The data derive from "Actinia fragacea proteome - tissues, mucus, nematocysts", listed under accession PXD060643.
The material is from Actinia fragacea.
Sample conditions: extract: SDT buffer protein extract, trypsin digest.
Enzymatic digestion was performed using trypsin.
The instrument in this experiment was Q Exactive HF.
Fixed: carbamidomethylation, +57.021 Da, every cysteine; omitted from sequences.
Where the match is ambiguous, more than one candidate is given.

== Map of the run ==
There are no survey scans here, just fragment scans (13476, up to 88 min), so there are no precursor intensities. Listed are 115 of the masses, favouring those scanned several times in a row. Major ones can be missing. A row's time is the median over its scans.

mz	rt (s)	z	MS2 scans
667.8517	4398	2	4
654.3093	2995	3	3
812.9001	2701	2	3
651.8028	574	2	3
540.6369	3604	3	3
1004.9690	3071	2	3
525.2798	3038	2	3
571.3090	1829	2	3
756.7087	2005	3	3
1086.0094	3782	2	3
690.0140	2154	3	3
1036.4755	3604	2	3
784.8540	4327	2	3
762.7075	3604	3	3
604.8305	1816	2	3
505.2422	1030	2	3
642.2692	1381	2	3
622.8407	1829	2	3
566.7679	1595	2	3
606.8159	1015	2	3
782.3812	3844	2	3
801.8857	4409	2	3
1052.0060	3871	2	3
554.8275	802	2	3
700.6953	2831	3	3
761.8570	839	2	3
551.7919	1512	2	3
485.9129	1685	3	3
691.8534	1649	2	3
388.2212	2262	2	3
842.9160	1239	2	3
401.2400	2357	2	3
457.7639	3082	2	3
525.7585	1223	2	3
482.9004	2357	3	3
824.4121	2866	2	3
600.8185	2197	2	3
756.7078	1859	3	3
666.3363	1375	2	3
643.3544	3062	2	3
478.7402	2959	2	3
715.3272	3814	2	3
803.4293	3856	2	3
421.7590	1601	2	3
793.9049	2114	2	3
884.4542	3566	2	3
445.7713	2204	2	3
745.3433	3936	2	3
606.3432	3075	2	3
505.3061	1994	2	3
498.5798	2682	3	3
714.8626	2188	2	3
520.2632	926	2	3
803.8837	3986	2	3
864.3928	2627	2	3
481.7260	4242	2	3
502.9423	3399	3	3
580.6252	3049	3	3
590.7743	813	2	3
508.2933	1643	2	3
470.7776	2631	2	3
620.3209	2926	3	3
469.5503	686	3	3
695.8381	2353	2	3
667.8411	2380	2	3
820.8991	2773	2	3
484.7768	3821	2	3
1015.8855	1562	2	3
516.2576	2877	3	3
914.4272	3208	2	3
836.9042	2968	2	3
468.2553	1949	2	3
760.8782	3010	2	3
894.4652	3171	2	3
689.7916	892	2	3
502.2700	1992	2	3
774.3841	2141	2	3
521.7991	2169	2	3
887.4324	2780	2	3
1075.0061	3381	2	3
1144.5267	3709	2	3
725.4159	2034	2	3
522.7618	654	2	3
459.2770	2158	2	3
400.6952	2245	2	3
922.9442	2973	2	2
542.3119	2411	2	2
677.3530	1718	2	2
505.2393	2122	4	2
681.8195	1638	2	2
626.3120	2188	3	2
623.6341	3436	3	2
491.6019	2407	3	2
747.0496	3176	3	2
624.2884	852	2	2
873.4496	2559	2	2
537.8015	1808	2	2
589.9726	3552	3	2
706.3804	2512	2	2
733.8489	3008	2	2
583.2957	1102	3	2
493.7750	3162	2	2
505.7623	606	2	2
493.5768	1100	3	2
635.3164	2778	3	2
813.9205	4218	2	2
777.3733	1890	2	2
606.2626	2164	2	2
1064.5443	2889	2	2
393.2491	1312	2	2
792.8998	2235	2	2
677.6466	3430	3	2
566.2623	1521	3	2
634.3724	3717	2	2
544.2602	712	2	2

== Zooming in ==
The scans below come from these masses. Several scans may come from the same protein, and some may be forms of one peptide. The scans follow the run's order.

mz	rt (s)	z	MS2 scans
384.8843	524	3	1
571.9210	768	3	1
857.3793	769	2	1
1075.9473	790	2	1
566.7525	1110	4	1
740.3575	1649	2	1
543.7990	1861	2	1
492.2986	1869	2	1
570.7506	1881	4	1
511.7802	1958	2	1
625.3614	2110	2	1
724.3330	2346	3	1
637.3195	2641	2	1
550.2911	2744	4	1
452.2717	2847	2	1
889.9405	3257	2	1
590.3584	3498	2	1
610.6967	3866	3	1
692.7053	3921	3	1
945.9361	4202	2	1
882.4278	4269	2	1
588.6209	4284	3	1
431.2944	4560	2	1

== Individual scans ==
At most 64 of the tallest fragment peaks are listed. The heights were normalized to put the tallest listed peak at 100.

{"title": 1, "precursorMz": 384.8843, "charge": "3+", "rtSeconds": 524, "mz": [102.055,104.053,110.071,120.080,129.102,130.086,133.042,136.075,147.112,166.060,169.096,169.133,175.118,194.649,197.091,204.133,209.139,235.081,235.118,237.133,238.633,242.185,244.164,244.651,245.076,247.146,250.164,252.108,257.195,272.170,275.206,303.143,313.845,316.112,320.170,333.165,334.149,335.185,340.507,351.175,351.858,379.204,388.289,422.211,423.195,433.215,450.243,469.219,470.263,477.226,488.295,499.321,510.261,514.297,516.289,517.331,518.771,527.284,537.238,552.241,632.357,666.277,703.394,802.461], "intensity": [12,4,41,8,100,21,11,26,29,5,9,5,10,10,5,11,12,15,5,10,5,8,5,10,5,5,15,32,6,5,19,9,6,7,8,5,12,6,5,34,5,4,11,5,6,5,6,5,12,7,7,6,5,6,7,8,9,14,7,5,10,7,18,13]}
Best match: VNHVADELKK [very high]
Peak annotations:
ion	m/z
y1 +K	147.112
y2 +K	275.206
y3 +L	388.289
y3^2	194.649
y4 +E	517.331
y5 +D	632.357
y6 +A	703.394
y7 +V	802.461
y8^2 +H	470.263
y8^3	313.845
y9^2 +N	527.284
y9^3	351.858
b3 +VNH	351.175
b4 +V	450.243
y1-H2O	129.102
y1-NH3	130.086
y2-H2O	257.195
y4-H2O	499.321
y4-H2O^2	250.164
y9-NH3^2	518.771
b2-NH3	197.091
b3-H2O	333.165
b3-NH3	334.149
b4-NH3	433.215
parent-NH3^3	379.204
int(HV-CO)	209.139
int(HV)	237.133
int(LK)	242.185
int(DE)	245.076
int(NH)	252.108
int(ADE)	316.112
int(NHVA)	422.211
int(HVAD)	423.195
imm(E)	102.055
imm(H)	110.071

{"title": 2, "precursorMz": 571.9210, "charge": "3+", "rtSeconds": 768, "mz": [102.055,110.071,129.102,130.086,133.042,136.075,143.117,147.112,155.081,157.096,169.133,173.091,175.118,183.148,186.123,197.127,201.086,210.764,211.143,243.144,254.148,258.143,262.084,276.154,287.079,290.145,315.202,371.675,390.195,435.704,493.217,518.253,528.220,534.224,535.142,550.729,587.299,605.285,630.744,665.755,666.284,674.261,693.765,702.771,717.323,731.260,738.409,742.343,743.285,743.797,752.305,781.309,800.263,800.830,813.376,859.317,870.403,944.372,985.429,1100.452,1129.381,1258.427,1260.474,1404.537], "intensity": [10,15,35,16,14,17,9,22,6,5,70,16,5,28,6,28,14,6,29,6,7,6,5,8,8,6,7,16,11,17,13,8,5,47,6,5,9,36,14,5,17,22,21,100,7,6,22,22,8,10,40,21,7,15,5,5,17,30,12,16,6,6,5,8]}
Best match: LPVGSCDDGAHSQNEK [very high]
Peak annotations:
ion	m/z
y1 +K	147.112
y2 +E	276.154
y3 +N	390.195
y4 +Q	518.253
y5 +S	605.285
y6 +H	742.343
y6^2	371.675
y7 +A	813.376
y8 +G	870.403
y8^2	435.704
y9 +D	985.429
y9^2	493.217
y10 +D	1100.452
y10^2	550.729
y11 +C	1260.474
y11^2	630.744
y12^2 +S	674.261
y13 +G	1404.537
y13^2	702.771
y14^2 +V	752.305
y15^2 +P	800.830
y15^3	534.224
b2 +LP	211.143
y1-H2O	129.102
y1-NH3	130.086
y2-H2O	258.143
y13-H2O^2	693.765
y14-NH3^2	743.797
a2	183.148
int(VG)	157.096
int(PV-CO)	169.133
int(PV)	197.127
int(PVG)	254.148
imm(E)	102.055
imm(H)	110.071
imm(C(cam))	133.042

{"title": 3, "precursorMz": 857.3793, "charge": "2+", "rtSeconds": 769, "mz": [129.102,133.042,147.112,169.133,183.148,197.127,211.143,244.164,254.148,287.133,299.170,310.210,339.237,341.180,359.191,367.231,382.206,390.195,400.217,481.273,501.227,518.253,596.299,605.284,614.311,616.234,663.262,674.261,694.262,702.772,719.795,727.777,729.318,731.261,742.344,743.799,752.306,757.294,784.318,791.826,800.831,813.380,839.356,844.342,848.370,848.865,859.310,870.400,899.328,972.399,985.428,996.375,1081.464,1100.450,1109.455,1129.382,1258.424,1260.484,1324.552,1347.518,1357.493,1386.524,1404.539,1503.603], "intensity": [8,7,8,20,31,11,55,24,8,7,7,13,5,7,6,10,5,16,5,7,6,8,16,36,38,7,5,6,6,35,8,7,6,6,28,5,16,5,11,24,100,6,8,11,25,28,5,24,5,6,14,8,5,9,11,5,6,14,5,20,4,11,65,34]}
Same neutral mass as scan 2, in a different charge state and at about the same time. The peaks in common include that scan's y9, y10, y11, y12^2, y13, y13^2, y14^2 and y15^2.
Best match: LPVGSCDDGAHSQNEK [very high]
Peak annotations:
ion	m/z
y1 +K	147.112
y3 +NE	390.195
y4 +Q	518.253
y5 +S	605.284
y6 +H	742.344
y7 +A	813.380
y8 +G	870.400
y9 +D	985.428
y10 +D	1100.450
y11 +C	1260.484
y12 +S	1347.518
y12^2	674.261
y13 +G	1404.539
y13^2	702.772
y14 +V	1503.603
y14^2	752.306
y15^2 +P	800.831
b2 +LP	211.143
b3 +V	310.210
b4 +G	367.231
b7 +SCD	729.318
b8 +D	844.342
b10 +GA	972.399
b11 +H	1109.455
b13 +SQ	1324.552
b14^2 +N	719.795
b15^2 +E	784.318
y1-H2O	129.102
y4-NH3	501.227
y13-H2O	1386.524
y13-NH3^2	694.262
y14-NH3^2	743.799
y15-H2O^2	791.826
a2	183.148
a4	339.237
a11	1081.464
parent-H2O^2	848.370
parent-NH3^2	848.865
int(PV-CO)	169.133
int(PV)	197.127
int(PVG)	254.148
int(PVGS)	341.180
int(PVGSCD)	616.234
imm(C(cam))	133.042

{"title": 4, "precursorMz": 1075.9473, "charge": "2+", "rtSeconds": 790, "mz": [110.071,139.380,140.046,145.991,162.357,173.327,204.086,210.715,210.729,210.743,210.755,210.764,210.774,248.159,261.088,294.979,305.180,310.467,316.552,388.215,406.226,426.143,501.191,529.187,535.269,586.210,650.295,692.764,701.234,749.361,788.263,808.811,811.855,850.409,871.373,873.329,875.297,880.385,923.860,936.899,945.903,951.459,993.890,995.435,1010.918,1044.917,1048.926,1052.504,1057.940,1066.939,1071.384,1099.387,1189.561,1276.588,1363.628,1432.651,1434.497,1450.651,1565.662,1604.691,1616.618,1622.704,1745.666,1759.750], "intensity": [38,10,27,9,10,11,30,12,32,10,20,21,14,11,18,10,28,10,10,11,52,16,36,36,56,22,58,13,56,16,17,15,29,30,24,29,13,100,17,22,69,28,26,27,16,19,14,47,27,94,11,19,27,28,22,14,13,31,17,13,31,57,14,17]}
Best match: MEMHGDSSSHTTTVDETGTK [very high]
Peak annotations:
ion	m/z
y2 +TK	248.159
y3 +G	305.180
y4 +T	406.226
y5 +E	535.269
y6 +D	650.295
y7 +V	749.361
y8 +T	850.409
y9 +T	951.459
y10 +T	1052.504
y11 +H	1189.561
y12 +S	1276.588
y13 +S	1363.628
y14 +S	1450.651
y16 +GD	1622.704
y16^2	811.855
y17 +H	1759.750
y17^2	880.385
y18^2 +M	945.903
b2 +ME	261.088
b4 +MH	529.187
b5 +G	586.210
b6 +D	701.234
b7 +S	788.263
b8 +S	875.297
b10 +SH	1099.387
b15	1616.618
b15^2	808.811
b16 +E	1745.666
b16^2	873.329
b17^2 +T	923.860
y4-H2O	388.215
y14-H2O	1432.651
y16-H2O	1604.691
y17-H2O^2	871.373
y18-H2O^2	936.899
b13-H2O^2	692.764
b19-H2O^2	993.890
a4	501.191
a10	1071.384
parent-H2O^2	1066.939
imm(H)	110.071

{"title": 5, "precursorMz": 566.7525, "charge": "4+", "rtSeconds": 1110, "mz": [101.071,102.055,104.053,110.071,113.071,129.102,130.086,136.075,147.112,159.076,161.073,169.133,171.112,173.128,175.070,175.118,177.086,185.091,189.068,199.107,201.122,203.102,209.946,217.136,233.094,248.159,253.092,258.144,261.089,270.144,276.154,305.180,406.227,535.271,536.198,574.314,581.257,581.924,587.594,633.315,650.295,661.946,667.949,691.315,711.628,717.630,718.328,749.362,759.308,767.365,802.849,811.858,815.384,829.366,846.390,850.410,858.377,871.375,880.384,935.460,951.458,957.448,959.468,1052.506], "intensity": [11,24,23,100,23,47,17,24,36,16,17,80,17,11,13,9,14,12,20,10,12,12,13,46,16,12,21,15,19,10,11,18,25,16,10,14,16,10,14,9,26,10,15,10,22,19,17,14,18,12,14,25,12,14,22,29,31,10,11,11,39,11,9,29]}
Against scan 4, the neutral mass is about 113.10 Da heavier. Shared peaks include that scan's y5, y6, y7, y8, y9, y10, y16^2 and y17^2.
Best match: LMEMHGDSSSHTTTVDETGTK [very high]
Peak annotations:
ion	m/z
y1 +K	147.112
y2 +T	248.159
y3 +G	305.180
y4 +T	406.227
y5 +E	535.271
y6 +D	650.295
y7 +V	749.362
y8 +T	850.410
y9 +T	951.458
y10 +T	1052.506
y16^2	811.858
y17^2 +H	880.384
y20^3 +MEM	717.630
y1-H2O	129.102
y1-NH3	130.086
y16-H2O^2	802.849
y17-H2O^2	871.375
a2	217.136
imm(E)	102.055
imm(M)	104.053
imm(H)	110.071

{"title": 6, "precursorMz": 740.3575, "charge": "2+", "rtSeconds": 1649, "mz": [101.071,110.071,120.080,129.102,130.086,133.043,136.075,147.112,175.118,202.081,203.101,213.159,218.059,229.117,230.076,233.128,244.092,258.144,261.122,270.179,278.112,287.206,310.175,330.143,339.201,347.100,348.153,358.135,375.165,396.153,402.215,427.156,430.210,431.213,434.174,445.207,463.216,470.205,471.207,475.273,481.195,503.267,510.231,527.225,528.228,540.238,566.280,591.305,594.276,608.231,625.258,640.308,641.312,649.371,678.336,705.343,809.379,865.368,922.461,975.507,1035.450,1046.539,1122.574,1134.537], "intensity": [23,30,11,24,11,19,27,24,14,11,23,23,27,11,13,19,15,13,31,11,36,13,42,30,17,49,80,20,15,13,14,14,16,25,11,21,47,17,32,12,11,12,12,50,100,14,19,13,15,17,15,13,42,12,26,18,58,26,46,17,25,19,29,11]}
Best match: NDQSLIMSTNTQK [very high]
Peak annotations:
ion	m/z
y1 +K	147.112
y5	591.305
y6 +S	678.336
y7 +M	809.379
y8 +I	922.461
y10 +SL	1122.574
b2 +ND	230.076
b3 +Q	358.135
y1-H2O	129.102
y1-NH3	130.086
y2-NH3	258.144
b4-H2O	427.156
b5-H2O	540.238
a2	202.081
a3	330.143
imm(Q)	101.071

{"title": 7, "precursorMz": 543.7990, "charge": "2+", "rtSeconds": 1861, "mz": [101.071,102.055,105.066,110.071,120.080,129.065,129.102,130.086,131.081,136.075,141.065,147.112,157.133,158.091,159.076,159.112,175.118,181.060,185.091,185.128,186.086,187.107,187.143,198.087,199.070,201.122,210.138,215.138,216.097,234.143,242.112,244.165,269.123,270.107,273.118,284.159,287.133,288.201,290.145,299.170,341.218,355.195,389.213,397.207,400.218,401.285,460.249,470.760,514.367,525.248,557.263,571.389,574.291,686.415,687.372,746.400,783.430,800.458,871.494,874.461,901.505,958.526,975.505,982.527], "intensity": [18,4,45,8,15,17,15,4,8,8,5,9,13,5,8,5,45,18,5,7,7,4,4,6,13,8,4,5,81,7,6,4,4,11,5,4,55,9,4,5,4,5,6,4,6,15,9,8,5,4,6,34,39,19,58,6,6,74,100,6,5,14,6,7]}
Best match: GAGTNDGLLIR [very high]
Peak annotations:
ion	m/z
y1 +R	175.118
y2 +I	288.201
y3 +L	401.285
y4 +L	514.367
y5 +G	571.389
y6 +D	686.415
y7 +N	800.458
y8 +T	901.505
y9 +G	958.526
b2 +GA	129.065
b3 +G	186.086
b4 +T	287.133
y7-NH3	783.430
y9-H2O^2	470.760
b4-H2O	269.123
a2	101.071
a3	158.091
int(GTN)	273.118

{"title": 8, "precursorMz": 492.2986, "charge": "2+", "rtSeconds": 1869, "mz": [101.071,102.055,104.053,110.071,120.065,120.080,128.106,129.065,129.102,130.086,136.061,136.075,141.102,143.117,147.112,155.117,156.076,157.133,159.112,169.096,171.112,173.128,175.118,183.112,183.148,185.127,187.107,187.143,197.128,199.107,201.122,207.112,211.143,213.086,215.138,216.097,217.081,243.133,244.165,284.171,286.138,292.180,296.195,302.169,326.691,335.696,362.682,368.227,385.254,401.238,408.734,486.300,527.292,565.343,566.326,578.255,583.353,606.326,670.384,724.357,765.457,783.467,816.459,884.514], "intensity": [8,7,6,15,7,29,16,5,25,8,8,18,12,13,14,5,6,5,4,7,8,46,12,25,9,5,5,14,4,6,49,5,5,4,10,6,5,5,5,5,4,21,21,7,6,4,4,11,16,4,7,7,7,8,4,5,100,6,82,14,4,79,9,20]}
Best match: VTLSPTPVR(+14.02) [low]
Peak annotations:
ion	m/z
y3 +PVR(+14.02)	385.254
y4 +T	486.300
y5 +P	583.353
y5^2	292.180
y6 +S	670.384
y6^2	335.696
y7 +L	783.467
y8 +T	884.514
b2 +VT	201.122
b4 +LS	401.238
y3-NH3	368.227
y5-H2O	565.343
y5-NH3	566.326
y6-H2O^2	326.691
y7-H2O	765.457
b2-H2O	183.112
b3-H2O	296.195
a2	173.128
int(PT-CO)	171.112
int(TL-CO)	187.143
int(PV)	197.128
int(PT)	199.107
int(TL)	215.138
int(SPT)	286.138
int(TLS)	302.169

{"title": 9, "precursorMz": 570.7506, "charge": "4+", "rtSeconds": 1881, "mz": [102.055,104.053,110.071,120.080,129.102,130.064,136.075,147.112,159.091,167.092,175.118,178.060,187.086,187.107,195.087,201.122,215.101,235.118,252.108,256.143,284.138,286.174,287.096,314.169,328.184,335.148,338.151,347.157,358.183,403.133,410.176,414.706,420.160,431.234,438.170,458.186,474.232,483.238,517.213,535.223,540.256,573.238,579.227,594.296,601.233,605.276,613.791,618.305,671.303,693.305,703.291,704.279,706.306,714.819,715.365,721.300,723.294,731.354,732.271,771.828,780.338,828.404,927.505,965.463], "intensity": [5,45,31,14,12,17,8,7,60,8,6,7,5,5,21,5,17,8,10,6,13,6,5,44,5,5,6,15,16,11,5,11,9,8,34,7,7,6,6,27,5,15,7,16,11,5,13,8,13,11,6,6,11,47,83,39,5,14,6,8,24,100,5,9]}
Best match: GHGGEPWMSDFNHPHYQAGR [very high]
Peak annotations:
ion	m/z
y1 +R	175.118
y4 +QAG	431.234
y5 +Y	594.296
y6 +H	731.354
y7 +P	828.404
y7^2	414.706
y8 +H	965.463
y8^2	483.238
y9^2 +N	540.256
y10^2 +F	613.791
y11^2 +D	671.303
y12^2 +S	714.819
y13^2 +M	780.338
b2 +GH	195.087
b3 +G	252.108
b5 +GE	438.170
b6 +P	535.223
b7 +W	721.300
b11^2	601.233
b14^3 +NHP	517.213
y10-NH3^2	605.276
y12-NH3^2	706.306
y13-NH3^2	771.828
b5-H2O	420.160
b7-H2O	703.291
a2	167.092
a5	410.176
a7	693.305
int(HP)	235.118
int(PW-CO)	256.143
int(PW)	284.138
imm(E)	102.055
imm(M)	104.053
imm(H)	110.071
imm(F)	120.080
imm(Y)	136.075
imm(W)	159.091

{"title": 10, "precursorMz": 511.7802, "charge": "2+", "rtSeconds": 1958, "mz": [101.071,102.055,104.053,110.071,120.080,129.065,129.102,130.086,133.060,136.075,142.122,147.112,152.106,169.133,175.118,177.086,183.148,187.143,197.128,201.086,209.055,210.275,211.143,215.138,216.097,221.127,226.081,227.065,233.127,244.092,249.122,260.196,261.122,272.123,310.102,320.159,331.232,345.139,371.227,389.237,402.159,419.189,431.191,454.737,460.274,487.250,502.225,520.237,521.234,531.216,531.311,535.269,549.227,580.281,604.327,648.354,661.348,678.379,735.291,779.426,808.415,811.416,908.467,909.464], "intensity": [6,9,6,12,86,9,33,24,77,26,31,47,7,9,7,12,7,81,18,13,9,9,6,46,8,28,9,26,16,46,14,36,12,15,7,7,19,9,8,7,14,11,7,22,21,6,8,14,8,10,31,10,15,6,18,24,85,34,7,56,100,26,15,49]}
Best match: ITFGGSAEIK [very high]
Peak annotations:
ion	m/z
y1 +K	147.112
y2 +I	260.196
y3 +E	389.237
y4 +A	460.274
y6 +GS	604.327
y7 +G	661.348
y8 +F	808.415
y9 +T	909.464
b2 +IT	215.138
y1-H2O	129.102
y1-NH3	130.086
y3-H2O	371.227
b2-H2O	197.128
a2	187.143
int(AE)	201.086
int(GSA)	216.097
int(TF-CO)	221.127
int(TF)	249.122
int(GSAE)	345.139
imm(E)	102.055
imm(F)	120.080

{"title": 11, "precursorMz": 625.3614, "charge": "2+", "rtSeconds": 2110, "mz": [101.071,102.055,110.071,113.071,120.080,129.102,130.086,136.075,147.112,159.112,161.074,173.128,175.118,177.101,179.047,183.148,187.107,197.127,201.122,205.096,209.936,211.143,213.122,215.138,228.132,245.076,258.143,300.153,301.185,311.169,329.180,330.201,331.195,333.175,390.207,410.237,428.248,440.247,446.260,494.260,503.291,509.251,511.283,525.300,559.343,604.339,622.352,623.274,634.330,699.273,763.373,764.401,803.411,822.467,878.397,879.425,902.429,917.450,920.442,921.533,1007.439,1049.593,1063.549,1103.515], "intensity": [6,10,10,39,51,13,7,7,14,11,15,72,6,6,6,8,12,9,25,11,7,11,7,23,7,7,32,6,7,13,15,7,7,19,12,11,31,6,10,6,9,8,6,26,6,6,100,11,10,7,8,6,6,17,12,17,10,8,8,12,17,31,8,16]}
Best match: TVGAVSLPPPPSK [very high]
Peak annotations:
ion	m/z
y1 +K	147.112
y3 +PS	331.195
y5 +PP	525.300
y6 +P	622.352
y9 +VSL	921.533
y11 +GA	1049.593
b2 +TV	201.122
b3 +G	258.143
b4 +A	329.180
b5 +V	428.248
b9	822.467
y1-H2O	129.102
y1-NH3	130.086
y6-H2O	604.339
b4-H2O	311.169
b5-H2O	410.237
a2	173.128
a4	301.185
int(VS-CO)	159.112
int(LP-CO)	183.148
int(VS)	187.107
int(LP)	211.143
int(VGA)	228.132

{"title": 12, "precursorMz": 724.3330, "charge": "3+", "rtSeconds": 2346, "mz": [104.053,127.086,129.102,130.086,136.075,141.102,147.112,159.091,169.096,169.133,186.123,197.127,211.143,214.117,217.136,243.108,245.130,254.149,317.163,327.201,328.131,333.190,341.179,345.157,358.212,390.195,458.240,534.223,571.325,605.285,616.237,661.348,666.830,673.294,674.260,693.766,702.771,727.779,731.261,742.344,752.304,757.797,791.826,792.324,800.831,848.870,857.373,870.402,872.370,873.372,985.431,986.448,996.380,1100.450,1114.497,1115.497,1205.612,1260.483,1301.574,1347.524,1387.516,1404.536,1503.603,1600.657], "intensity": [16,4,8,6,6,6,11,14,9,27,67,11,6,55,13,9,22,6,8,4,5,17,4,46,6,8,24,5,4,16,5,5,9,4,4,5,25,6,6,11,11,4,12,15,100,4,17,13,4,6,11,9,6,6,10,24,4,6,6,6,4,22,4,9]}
Against scan 3, the neutral mass is about 457.23 Da heavier. Recurring here: that scan's y11, y12, y12^2, y13, y13^2, y14, y14^2 and y15^2. Moved by the same mass: scan 3's b8 to 1301.574 (b12 here).
Best match: NVMLLPVGSCDDGAHSQNEK [very high]
Peak annotations:
ion	m/z
y1 +K	147.112
y3 +NE	390.195
y5 +SQ	605.285
y6 +H	742.344
y8 +GA	870.402
y9 +D	985.431
y10 +D	1100.450
y11 +C	1260.483
y12 +S	1347.524
y12^2	674.260
y13 +G	1404.536
y13^2	702.771
y14 +V	1503.603
y14^2	752.304
y15 +P	1600.657
y15^2	800.831
y16^2 +L	857.373
b2 +NV	214.117
b3 +M	345.157
b4 +L	458.240
b5 +L	571.325
b12	1301.574
y1-H2O	129.102
y1-NH3	130.086
y13-NH3	1387.516
y13-H2O^2	693.766
y15-H2O^2	791.826
y15-NH3^2	792.324
b3-NH3	328.131
a2	186.123
a3	317.163
int(PV-CO)	169.133
int(PV)	197.127
int(LP)	211.143
int(ML-CO)	217.136
int(QN)	243.108
int(ML)	245.130
int(PVG)	254.149
int(PVGS)	341.179
int(MLL)	358.212
int(PVGSCD)	616.237
imm(M)	104.053

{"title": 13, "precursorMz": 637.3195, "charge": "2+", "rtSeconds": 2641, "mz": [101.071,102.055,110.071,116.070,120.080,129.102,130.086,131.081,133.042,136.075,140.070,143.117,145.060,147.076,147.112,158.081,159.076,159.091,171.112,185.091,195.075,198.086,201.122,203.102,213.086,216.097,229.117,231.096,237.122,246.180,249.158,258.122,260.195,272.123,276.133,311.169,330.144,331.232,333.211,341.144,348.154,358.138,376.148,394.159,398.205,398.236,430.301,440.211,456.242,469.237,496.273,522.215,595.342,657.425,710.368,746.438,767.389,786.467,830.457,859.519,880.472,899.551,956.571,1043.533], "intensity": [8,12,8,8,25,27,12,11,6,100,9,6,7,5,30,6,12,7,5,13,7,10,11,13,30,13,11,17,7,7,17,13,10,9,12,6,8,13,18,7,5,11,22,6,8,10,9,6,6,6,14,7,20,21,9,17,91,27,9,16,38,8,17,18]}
Best match: ETYLGDVYSVK [very high]
Peak annotations:
ion	m/z
y1 +K	147.112
y2 +V	246.180
y3 +S	333.211
y4 +Y	496.273
y5 +V	595.342
y6 +D	710.368
y7 +G	767.389
y8 +L	880.472
y9 +Y	1043.533
b2 +ET	231.096
b3 +Y	394.159
y1-H2O	129.102
y1-NH3	130.086
b2-H2O	213.086
b3-H2O	376.148
a1	102.055
a2	203.102
int(LG-CO)	143.117
int(LG)	171.112
int(GDV)	272.123
imm(Y)	136.075

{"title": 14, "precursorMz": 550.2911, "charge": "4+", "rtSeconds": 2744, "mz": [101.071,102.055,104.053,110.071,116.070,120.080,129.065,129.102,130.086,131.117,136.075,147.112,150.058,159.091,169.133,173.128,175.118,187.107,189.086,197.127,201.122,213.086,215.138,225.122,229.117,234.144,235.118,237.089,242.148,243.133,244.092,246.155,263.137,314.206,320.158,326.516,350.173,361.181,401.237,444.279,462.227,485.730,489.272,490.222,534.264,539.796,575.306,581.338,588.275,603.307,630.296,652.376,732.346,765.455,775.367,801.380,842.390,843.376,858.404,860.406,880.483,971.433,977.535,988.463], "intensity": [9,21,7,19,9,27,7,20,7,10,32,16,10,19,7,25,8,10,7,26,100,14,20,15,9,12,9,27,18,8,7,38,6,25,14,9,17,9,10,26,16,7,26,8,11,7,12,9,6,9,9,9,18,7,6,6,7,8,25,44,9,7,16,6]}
Best match: ELEPHVNGPFTPDLAHPISK [high]
Peak annotations:
ion	m/z
y1 +K	147.112
y2 +S	234.144
y4 +PI	444.279
y5 +H	581.338
y6 +A	652.376
y7 +L	765.455
y8 +D	880.483
y9 +P	977.535
y9^2	489.272
y9^3	326.516
y10^2 +T	539.796
b2 +EL	243.133
y1-H2O	129.102
y1-NH3	130.086
b2-H2O	225.122
b5-H2O	588.275
b7-H2O	801.380
b8-H2O	858.404
a1	102.055
a2	215.138
int(PDLAH)	534.264
imm(H)	110.071
imm(F)	120.080

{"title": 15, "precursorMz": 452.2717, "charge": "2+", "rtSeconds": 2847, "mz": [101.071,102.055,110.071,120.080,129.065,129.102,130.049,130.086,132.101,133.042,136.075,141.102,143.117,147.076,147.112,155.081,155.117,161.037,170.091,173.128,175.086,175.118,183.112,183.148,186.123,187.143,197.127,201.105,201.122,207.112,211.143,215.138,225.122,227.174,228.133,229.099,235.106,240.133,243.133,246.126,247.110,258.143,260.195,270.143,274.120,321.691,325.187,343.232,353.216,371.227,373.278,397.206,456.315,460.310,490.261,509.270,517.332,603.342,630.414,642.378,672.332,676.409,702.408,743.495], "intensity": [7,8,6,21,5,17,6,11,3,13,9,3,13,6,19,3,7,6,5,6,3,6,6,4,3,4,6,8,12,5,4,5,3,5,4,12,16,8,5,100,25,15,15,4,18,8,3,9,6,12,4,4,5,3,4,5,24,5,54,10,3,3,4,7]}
Best match: CIIGSLLK [very high]
Peak annotations:
ion	m/z
y1 +K	147.112
y2 +L	260.195
y3 +L	373.278
y4 +S	460.310
y5 +G	517.332
y6 +I	630.414
y7 +I	743.495
b2 +CI	274.120
y1-H2O	129.102
y1-NH3	130.086
a1	133.042
a2	246.126
int(SL-CO)	173.128
int(SL-H2O)	183.112
int(SL)	201.122
int(II)	227.174
int(IGS-H2O)	240.133
int(IGS)	258.143
int(IIGS)	371.227

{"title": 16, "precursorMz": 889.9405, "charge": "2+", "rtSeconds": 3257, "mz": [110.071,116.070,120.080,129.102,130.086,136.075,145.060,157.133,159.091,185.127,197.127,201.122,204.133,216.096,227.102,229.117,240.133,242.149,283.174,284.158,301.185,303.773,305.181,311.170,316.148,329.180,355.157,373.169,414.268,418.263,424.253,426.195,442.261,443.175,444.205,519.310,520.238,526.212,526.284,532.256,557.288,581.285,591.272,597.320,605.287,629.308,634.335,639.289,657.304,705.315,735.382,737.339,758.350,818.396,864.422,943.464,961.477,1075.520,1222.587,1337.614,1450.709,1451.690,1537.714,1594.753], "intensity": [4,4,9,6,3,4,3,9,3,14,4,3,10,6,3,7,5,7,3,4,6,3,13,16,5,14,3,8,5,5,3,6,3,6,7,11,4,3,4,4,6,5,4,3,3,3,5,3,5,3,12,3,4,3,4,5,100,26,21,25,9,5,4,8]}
Best match: IAGSLDFNPETDTLTGK [very high]
Peak annotations:
ion	m/z
y2 +GK	204.133
y3 +T	305.181
y4 +L	418.263
y5 +T	519.310
y6 +D	634.335
y7 +T	735.382
y8 +E	864.422
y9 +P	961.477
y10 +N	1075.520
y11 +F	1222.587
y12 +D	1337.614
y13 +L	1450.709
y14 +S	1537.714
y15 +G	1594.753
b2 +IA	185.127
b3 +G	242.149
b4 +S	329.180
b5 +L	442.261
b6 +D	557.288
b8 +FN	818.396
y1-H2O	129.102
y1-NH3	130.086
y9-H2O	943.464
b4-H2O	311.170
b5-H2O	424.253
a2	157.133
a4	301.185
a5	414.268
int(GS)	145.060
int(SL)	201.122
int(AGS)	216.096
int(PE)	227.102
int(LD)	229.117
int(SLD)	316.148
int(GSLD)	373.169
int(PETD)	443.175
int(PETDTL)	657.304
imm(F)	120.080

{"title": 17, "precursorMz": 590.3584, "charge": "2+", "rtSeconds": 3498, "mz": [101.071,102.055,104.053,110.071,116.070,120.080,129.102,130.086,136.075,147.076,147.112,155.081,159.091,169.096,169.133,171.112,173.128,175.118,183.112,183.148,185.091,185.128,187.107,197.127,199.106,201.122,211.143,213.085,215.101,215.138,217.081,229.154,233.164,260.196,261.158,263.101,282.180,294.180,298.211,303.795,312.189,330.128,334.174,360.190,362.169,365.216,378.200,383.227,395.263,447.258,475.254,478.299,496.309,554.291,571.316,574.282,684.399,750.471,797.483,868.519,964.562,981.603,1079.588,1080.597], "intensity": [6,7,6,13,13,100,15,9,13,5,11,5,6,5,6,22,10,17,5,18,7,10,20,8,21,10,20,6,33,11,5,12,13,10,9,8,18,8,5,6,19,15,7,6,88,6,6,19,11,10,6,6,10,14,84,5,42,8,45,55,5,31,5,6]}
Best match: TPLALIPLGER [very high]
Peak annotations:
ion	m/z
y1 +R	175.118
y5	571.316
y6 +I	684.399
y7 +L	797.483
y8 +A	868.519
y9 +L	981.603
b2 +TP	199.106
b3 +L	312.189
b4 +A	383.227
b5 +L	496.309
y5-NH3	554.291
b3-H2O	294.180
b4-H2O	365.216
b5-H2O	478.299
a2	171.112
int(PLA)	282.180
int(LAL)	298.211
int(PLAL)	395.263
imm(E)	102.055

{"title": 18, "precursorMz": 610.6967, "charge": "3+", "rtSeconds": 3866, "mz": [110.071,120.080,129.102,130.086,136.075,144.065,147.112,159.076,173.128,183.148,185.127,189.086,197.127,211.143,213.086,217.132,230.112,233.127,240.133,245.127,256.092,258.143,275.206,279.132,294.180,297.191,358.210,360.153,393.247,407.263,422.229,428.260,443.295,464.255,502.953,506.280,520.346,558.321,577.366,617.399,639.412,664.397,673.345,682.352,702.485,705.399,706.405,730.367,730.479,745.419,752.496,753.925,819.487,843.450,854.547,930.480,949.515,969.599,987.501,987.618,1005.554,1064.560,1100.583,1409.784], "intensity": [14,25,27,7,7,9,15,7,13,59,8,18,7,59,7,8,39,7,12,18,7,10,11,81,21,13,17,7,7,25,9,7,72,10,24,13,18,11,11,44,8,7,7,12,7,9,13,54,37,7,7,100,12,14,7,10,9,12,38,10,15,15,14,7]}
Best match: LPLPPVILGSLGDDPAKK [very high]
Peak annotations:
ion	m/z
y1 +K	147.112
y2 +K	275.206
y4 +PA	443.295
y5 +D	558.321
y6 +D	673.345
y7 +G	730.367
y8 +L	843.450
y8^2	422.229
y9 +S	930.480
y10 +G	987.501
y11 +L	1100.583
y14 +PVI	1409.784
y14^2	705.399
y15^2 +P	753.925
y15^3	502.953
b2 +LP	211.143
b6	617.399
b7 +I	730.479
b10 +LGS	987.618
y1-H2O	129.102
y1-NH3	130.086
y15-NH3^2	745.419
b10-H2O	969.599
a2	183.148
a7	702.485
int(PV)	197.127
int(DP)	213.086
int(LGS-H2O)	240.133
int(LGS)	258.143
int(PPV)	294.180
int(PAK)	297.191
int(LPPV)	407.263
int(PPVIL)	520.346
int(PPVILG)	577.366

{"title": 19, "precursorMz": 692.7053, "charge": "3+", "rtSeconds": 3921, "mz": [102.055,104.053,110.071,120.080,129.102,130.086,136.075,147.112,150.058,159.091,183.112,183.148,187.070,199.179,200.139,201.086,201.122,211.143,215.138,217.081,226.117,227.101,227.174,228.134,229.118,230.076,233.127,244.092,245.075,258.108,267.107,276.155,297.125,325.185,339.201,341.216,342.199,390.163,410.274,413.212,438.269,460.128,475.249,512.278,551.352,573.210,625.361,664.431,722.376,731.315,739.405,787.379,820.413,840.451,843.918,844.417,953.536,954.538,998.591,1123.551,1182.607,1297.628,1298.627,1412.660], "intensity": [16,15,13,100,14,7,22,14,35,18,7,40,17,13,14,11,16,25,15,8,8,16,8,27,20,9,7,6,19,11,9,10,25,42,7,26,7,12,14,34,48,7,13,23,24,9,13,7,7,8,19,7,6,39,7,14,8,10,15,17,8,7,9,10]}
Best match: PLNLILDDGGDLTNIVHEK [very high]
Peak annotations:
ion	m/z
y1 +K	147.112
y2 +E	276.155
y3 +H	413.212
y4 +V	512.278
y5 +I	625.361
y6 +N	739.405
y7 +T	840.451
y8 +L	953.536
y11 +GGD	1182.607
y12 +D	1297.628
y13 +D	1412.660
b2 +PL	211.143
b3 +N	325.185
b4 +L	438.269
b5 +I	551.352
b6 +L	664.431
b11	1123.551
y1-H2O	129.102
y1-NH3	130.086
y6-NH3	722.376
a2	183.148
a4	410.274
int(DGG)	230.076
int(LNL)	341.216
int(ILD)	342.199
imm(E)	102.055
imm(H)	110.071
y12 13C	1298.627

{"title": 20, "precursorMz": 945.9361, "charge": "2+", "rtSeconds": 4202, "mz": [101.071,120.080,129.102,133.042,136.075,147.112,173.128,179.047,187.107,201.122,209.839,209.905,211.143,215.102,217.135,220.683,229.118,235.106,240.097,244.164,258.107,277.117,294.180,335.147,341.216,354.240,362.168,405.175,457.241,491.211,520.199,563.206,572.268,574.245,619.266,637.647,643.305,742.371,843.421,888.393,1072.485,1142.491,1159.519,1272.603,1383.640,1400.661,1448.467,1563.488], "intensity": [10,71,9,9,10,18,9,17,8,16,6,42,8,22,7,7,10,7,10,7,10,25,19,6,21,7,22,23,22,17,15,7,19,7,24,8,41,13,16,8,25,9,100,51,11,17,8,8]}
Best match: VDFEQISNDTVGEYFK [high]
Peak annotations:
ion	m/z
y1 +K	147.112
y2 +F	294.180
y3 +Y	457.241
y5 +GE	643.305
y6 +V	742.371
y7 +T	843.421
y9 +ND	1072.485
y10 +S	1159.519
y11 +I	1272.603
y12 +Q	1400.661
b2 +VD	215.102
b3 +F	362.168
b4 +E	491.211
b5 +Q	619.266
y1-H2O	129.102
y10-NH3	1142.491
y12-NH3	1383.640
a2	187.107
int(IS-CO)	173.128
int(IS)	201.122
int(EQ-H2O)	240.097
int(EQ)	258.107
int(FE)	277.117
int(FEQ)	405.175
int(DFEQ)	520.199
imm(Q)	101.071
imm(F)	120.080
imm(Y)	136.075

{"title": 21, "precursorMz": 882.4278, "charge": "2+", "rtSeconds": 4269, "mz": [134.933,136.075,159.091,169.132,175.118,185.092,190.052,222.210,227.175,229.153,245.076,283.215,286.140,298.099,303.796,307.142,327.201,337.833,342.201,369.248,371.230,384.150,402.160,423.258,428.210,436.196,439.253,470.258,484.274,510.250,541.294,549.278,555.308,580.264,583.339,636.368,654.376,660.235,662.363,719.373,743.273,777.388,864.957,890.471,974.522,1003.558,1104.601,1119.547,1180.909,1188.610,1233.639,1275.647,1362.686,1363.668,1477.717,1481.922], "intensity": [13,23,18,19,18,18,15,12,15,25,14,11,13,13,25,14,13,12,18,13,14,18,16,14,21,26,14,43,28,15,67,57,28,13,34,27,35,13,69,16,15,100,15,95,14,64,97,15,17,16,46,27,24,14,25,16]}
Best match: GAGTDEETLIDILCTR [very high]
Peak annotations:
ion	m/z
y1 +R	175.118
y3 +CT	436.196
y4 +L	549.278
y5 +I	662.363
y6 +D	777.388
y7 +I	890.471
y8 +L	1003.558
y9 +T	1104.601
y10 +E	1233.639
y11 +E	1362.686
y12 +D	1477.717
b5	402.160
b5-H2O	384.150
b8-H2O	743.273
int(LI)	227.175
int(DE)	245.076
int(LID)	342.201

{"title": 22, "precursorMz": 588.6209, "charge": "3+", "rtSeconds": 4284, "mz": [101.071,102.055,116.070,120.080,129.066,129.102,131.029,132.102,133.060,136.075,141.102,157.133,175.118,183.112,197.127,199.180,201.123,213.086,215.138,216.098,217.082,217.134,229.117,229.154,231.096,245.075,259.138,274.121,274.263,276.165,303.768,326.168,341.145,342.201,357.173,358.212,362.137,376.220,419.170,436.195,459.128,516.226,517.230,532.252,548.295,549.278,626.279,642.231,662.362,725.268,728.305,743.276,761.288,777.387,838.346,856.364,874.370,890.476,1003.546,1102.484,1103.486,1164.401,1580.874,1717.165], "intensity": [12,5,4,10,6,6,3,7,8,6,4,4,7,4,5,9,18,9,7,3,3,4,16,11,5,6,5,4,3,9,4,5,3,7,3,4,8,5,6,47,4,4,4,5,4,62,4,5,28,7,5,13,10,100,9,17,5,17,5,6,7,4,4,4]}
The same neutral mass as scan 21, in a different charge state and at about the same time. Recurring here: scan 21's y1, y3, y4, y5, y6, y7 and y8.
Best match: GAGTDEETLIDILCTR [very high]
Peak annotations:
ion	m/z
y1 +R	175.118
y2 +T	276.165
y3 +C	436.195
y4 +L	549.278
y5 +I	662.362
y6 +D	777.387
y7 +I	890.476
y8 +L	1003.546
b2 +GA	129.066
b8	761.288
b9 +L	874.370
b11 +ID	1102.484
y2-NH3	259.138
y3-NH3	419.170
y4-NH3	532.252
b7-H2O	642.231
b8-H2O	743.276
b9-H2O	856.364
a2	101.071
int(TL-H2O)	197.127
int(ID-CO)	201.123
int(ET-H2O)	213.086
int(TL)	215.138
int(TD)	217.082
int(ID)	229.117
int(ET)	231.096
int(DE)	245.075
int(LC)	274.121
int(LID)	342.201
imm(E)	102.055
b11 13C	1103.486

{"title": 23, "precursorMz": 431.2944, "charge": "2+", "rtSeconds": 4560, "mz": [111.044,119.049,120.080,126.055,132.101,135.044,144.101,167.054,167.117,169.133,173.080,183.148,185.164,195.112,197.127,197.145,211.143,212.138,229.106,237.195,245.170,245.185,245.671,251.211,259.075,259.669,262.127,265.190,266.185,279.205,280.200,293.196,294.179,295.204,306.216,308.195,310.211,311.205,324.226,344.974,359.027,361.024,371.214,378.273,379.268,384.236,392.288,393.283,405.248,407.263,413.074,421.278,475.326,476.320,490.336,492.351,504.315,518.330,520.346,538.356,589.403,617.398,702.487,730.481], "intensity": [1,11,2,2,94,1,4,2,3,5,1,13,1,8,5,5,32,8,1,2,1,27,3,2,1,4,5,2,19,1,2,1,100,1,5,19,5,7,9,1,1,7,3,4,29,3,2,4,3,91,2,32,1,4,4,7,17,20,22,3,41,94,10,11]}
Compared with scan 18, the neutral mass is about 968.49 Da lighter. Shared peaks include that scan's b2, b6 and b7.
Best match: LPLPPVIL [very high]
Peak annotations:
ion	m/z
y1 +L	132.101
y2 +I	245.185
y5 +PPV	538.356
b2 +LP	211.143
b3 +L	324.226
b4 +P	421.278
b5 +P	518.330
b6 +V	617.398
b7 +I	730.481
b3-H2O	306.216
a2	183.148
a4	393.283
a5	490.336
a6	589.403
a7	702.487
int(PP-CO)	167.117
int(PV-CO)	169.133
int(PP)	195.112
int(PV)	197.127
int(PPV)	294.179
int(PLP)	308.195
int(PVI)	310.211
int(PLPP)	405.248
int(LPPV)	407.263
int(PLPPV)	504.315

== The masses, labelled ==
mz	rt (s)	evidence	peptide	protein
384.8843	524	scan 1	VNHVADELKK	Cytosolic non-specific dipeptidase-like isoform X1 (A0A6P8J1E9)
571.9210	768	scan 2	LPVGSCDDGAHSQNEK	Cytosolic non-specific dipeptidase-like isoform X1 (A0A6P8J1E9)
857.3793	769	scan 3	LPVGSCDDGAHSQNEK	Cytosolic non-specific dipeptidase-like isoform X1 (A0A6P8J1E9)
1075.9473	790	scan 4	MEMHGDSSSHTTTVDETGTK	Small ribosomal subunit protein eS1 (A0A6P8H362)
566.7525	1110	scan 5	LMEMHGDSSSHTTTVDETGTK	Small ribosomal subunit protein eS1 (A0A6P8H362)
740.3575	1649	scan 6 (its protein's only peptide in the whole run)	NDQSLIMSTNTQK	Uncharacterized protein LOC116300779 isoform X1 (A0A6P8IFP2) (rests on one peptide)
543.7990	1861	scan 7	GAGTNDGLLIR	Annexin (A0A6P8JAL5)
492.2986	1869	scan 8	VTLSPTPVR(+14.02) (only a guess)	Ganglioside GM2 activator-like (A0A6P8J8N3), if the peptide is right
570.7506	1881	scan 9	GHGGEPWMSDFNHPHYQAGR	Cytosolic non-specific dipeptidase-like isoform X1 (A0A6P8J1E9)
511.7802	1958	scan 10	ITFGGSAEIK	Ganglioside GM2 activator-like (A0A6P8J8N3)
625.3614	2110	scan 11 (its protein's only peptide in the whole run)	TVGAVSLPPPPSK	PTB domain-containing engulfment adapter protein 1-like (A0A6P8HV28) (rests on one peptide)
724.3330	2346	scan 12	NVMLLPVGSCDDGAHSQNEK	Cytosolic non-specific dipeptidase-like isoform X1 (A0A6P8J1E9)
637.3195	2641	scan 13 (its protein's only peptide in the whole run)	ETYLGDVYSVK	legumain (A0A6P8ICH8) (rests on one peptide)
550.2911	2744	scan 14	ELEPHVNGPFTPDLAHPISK	Aconitate hydratase, mitochondrial (A0A6P8IWQ4)
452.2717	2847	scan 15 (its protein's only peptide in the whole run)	CIIGSLLK	3'(2'),5'-bisphosphate nucleotidase 1 (A0A6P8HZ38) (rests on one peptide)
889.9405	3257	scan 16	IAGSLDFNPETDTLTGK	Aconitate hydratase, mitochondrial (A0A6P8IWQ4)
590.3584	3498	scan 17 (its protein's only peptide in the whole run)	TPLALIPLGER	Condensin-2 complex subunit H2 (A0A6P8J0B5) (rests on one peptide)
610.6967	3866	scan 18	LPLPPVILGSLGDDPAKK	Cytosolic non-specific dipeptidase-like isoform X1 (A0A6P8J1E9)
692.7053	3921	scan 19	PLNLILDDGGDLTNIVHEK	Adenosylhomocysteinase (A0A6P8I4X0)
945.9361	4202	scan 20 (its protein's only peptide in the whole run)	VDFEQISNDTVGEYFK	Protein HTATIP2 (A0A6P8HP99) (rests on one peptide)
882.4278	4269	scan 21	GAGTDEETLIDILCTR	Annexin (A0A6P8JAL5)
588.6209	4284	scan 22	GAGTDEETLIDILCTR	Annexin (A0A6P8JAL5)
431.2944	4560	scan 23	LPLPPVIL	Cytosolic non-specific dipeptidase-like isoform X1 (A0A6P8J1E9)

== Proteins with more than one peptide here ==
- Scans 1, 2, 3, 9, 12, 18 and 23: 6 peptides of Cytosolic non-specific dipeptidase-like isoform X1 (LOC116307316, A0A6P8J1E9, Actinia tenebrosa). These scans cover residues 47-56, 77-94, 381-400 and 433-452 of its 475 residues.
- Scans 4 and 5: 2 peptides of Small ribosomal subunit protein eS1 (LOC116287354, A0A6P8H362, Actinia tenebrosa). These scans cover residues 227-247 of its 261 residues.
- Scans 7, 21 and 22: 2 peptides of Annexin (LOC116308481, A0A6P8JAL5, Actinia tenebrosa). These scans cover residues 314-329 and 473-483 of its 531 residues.
- Scans 14 and 16: 2 peptides of Aconitate hydratase, mitochondrial (LOC116305965, A0A6P8IWQ4, Actinia tenebrosa). These scans cover residues 344-363 and 501-517 of its 778 residues.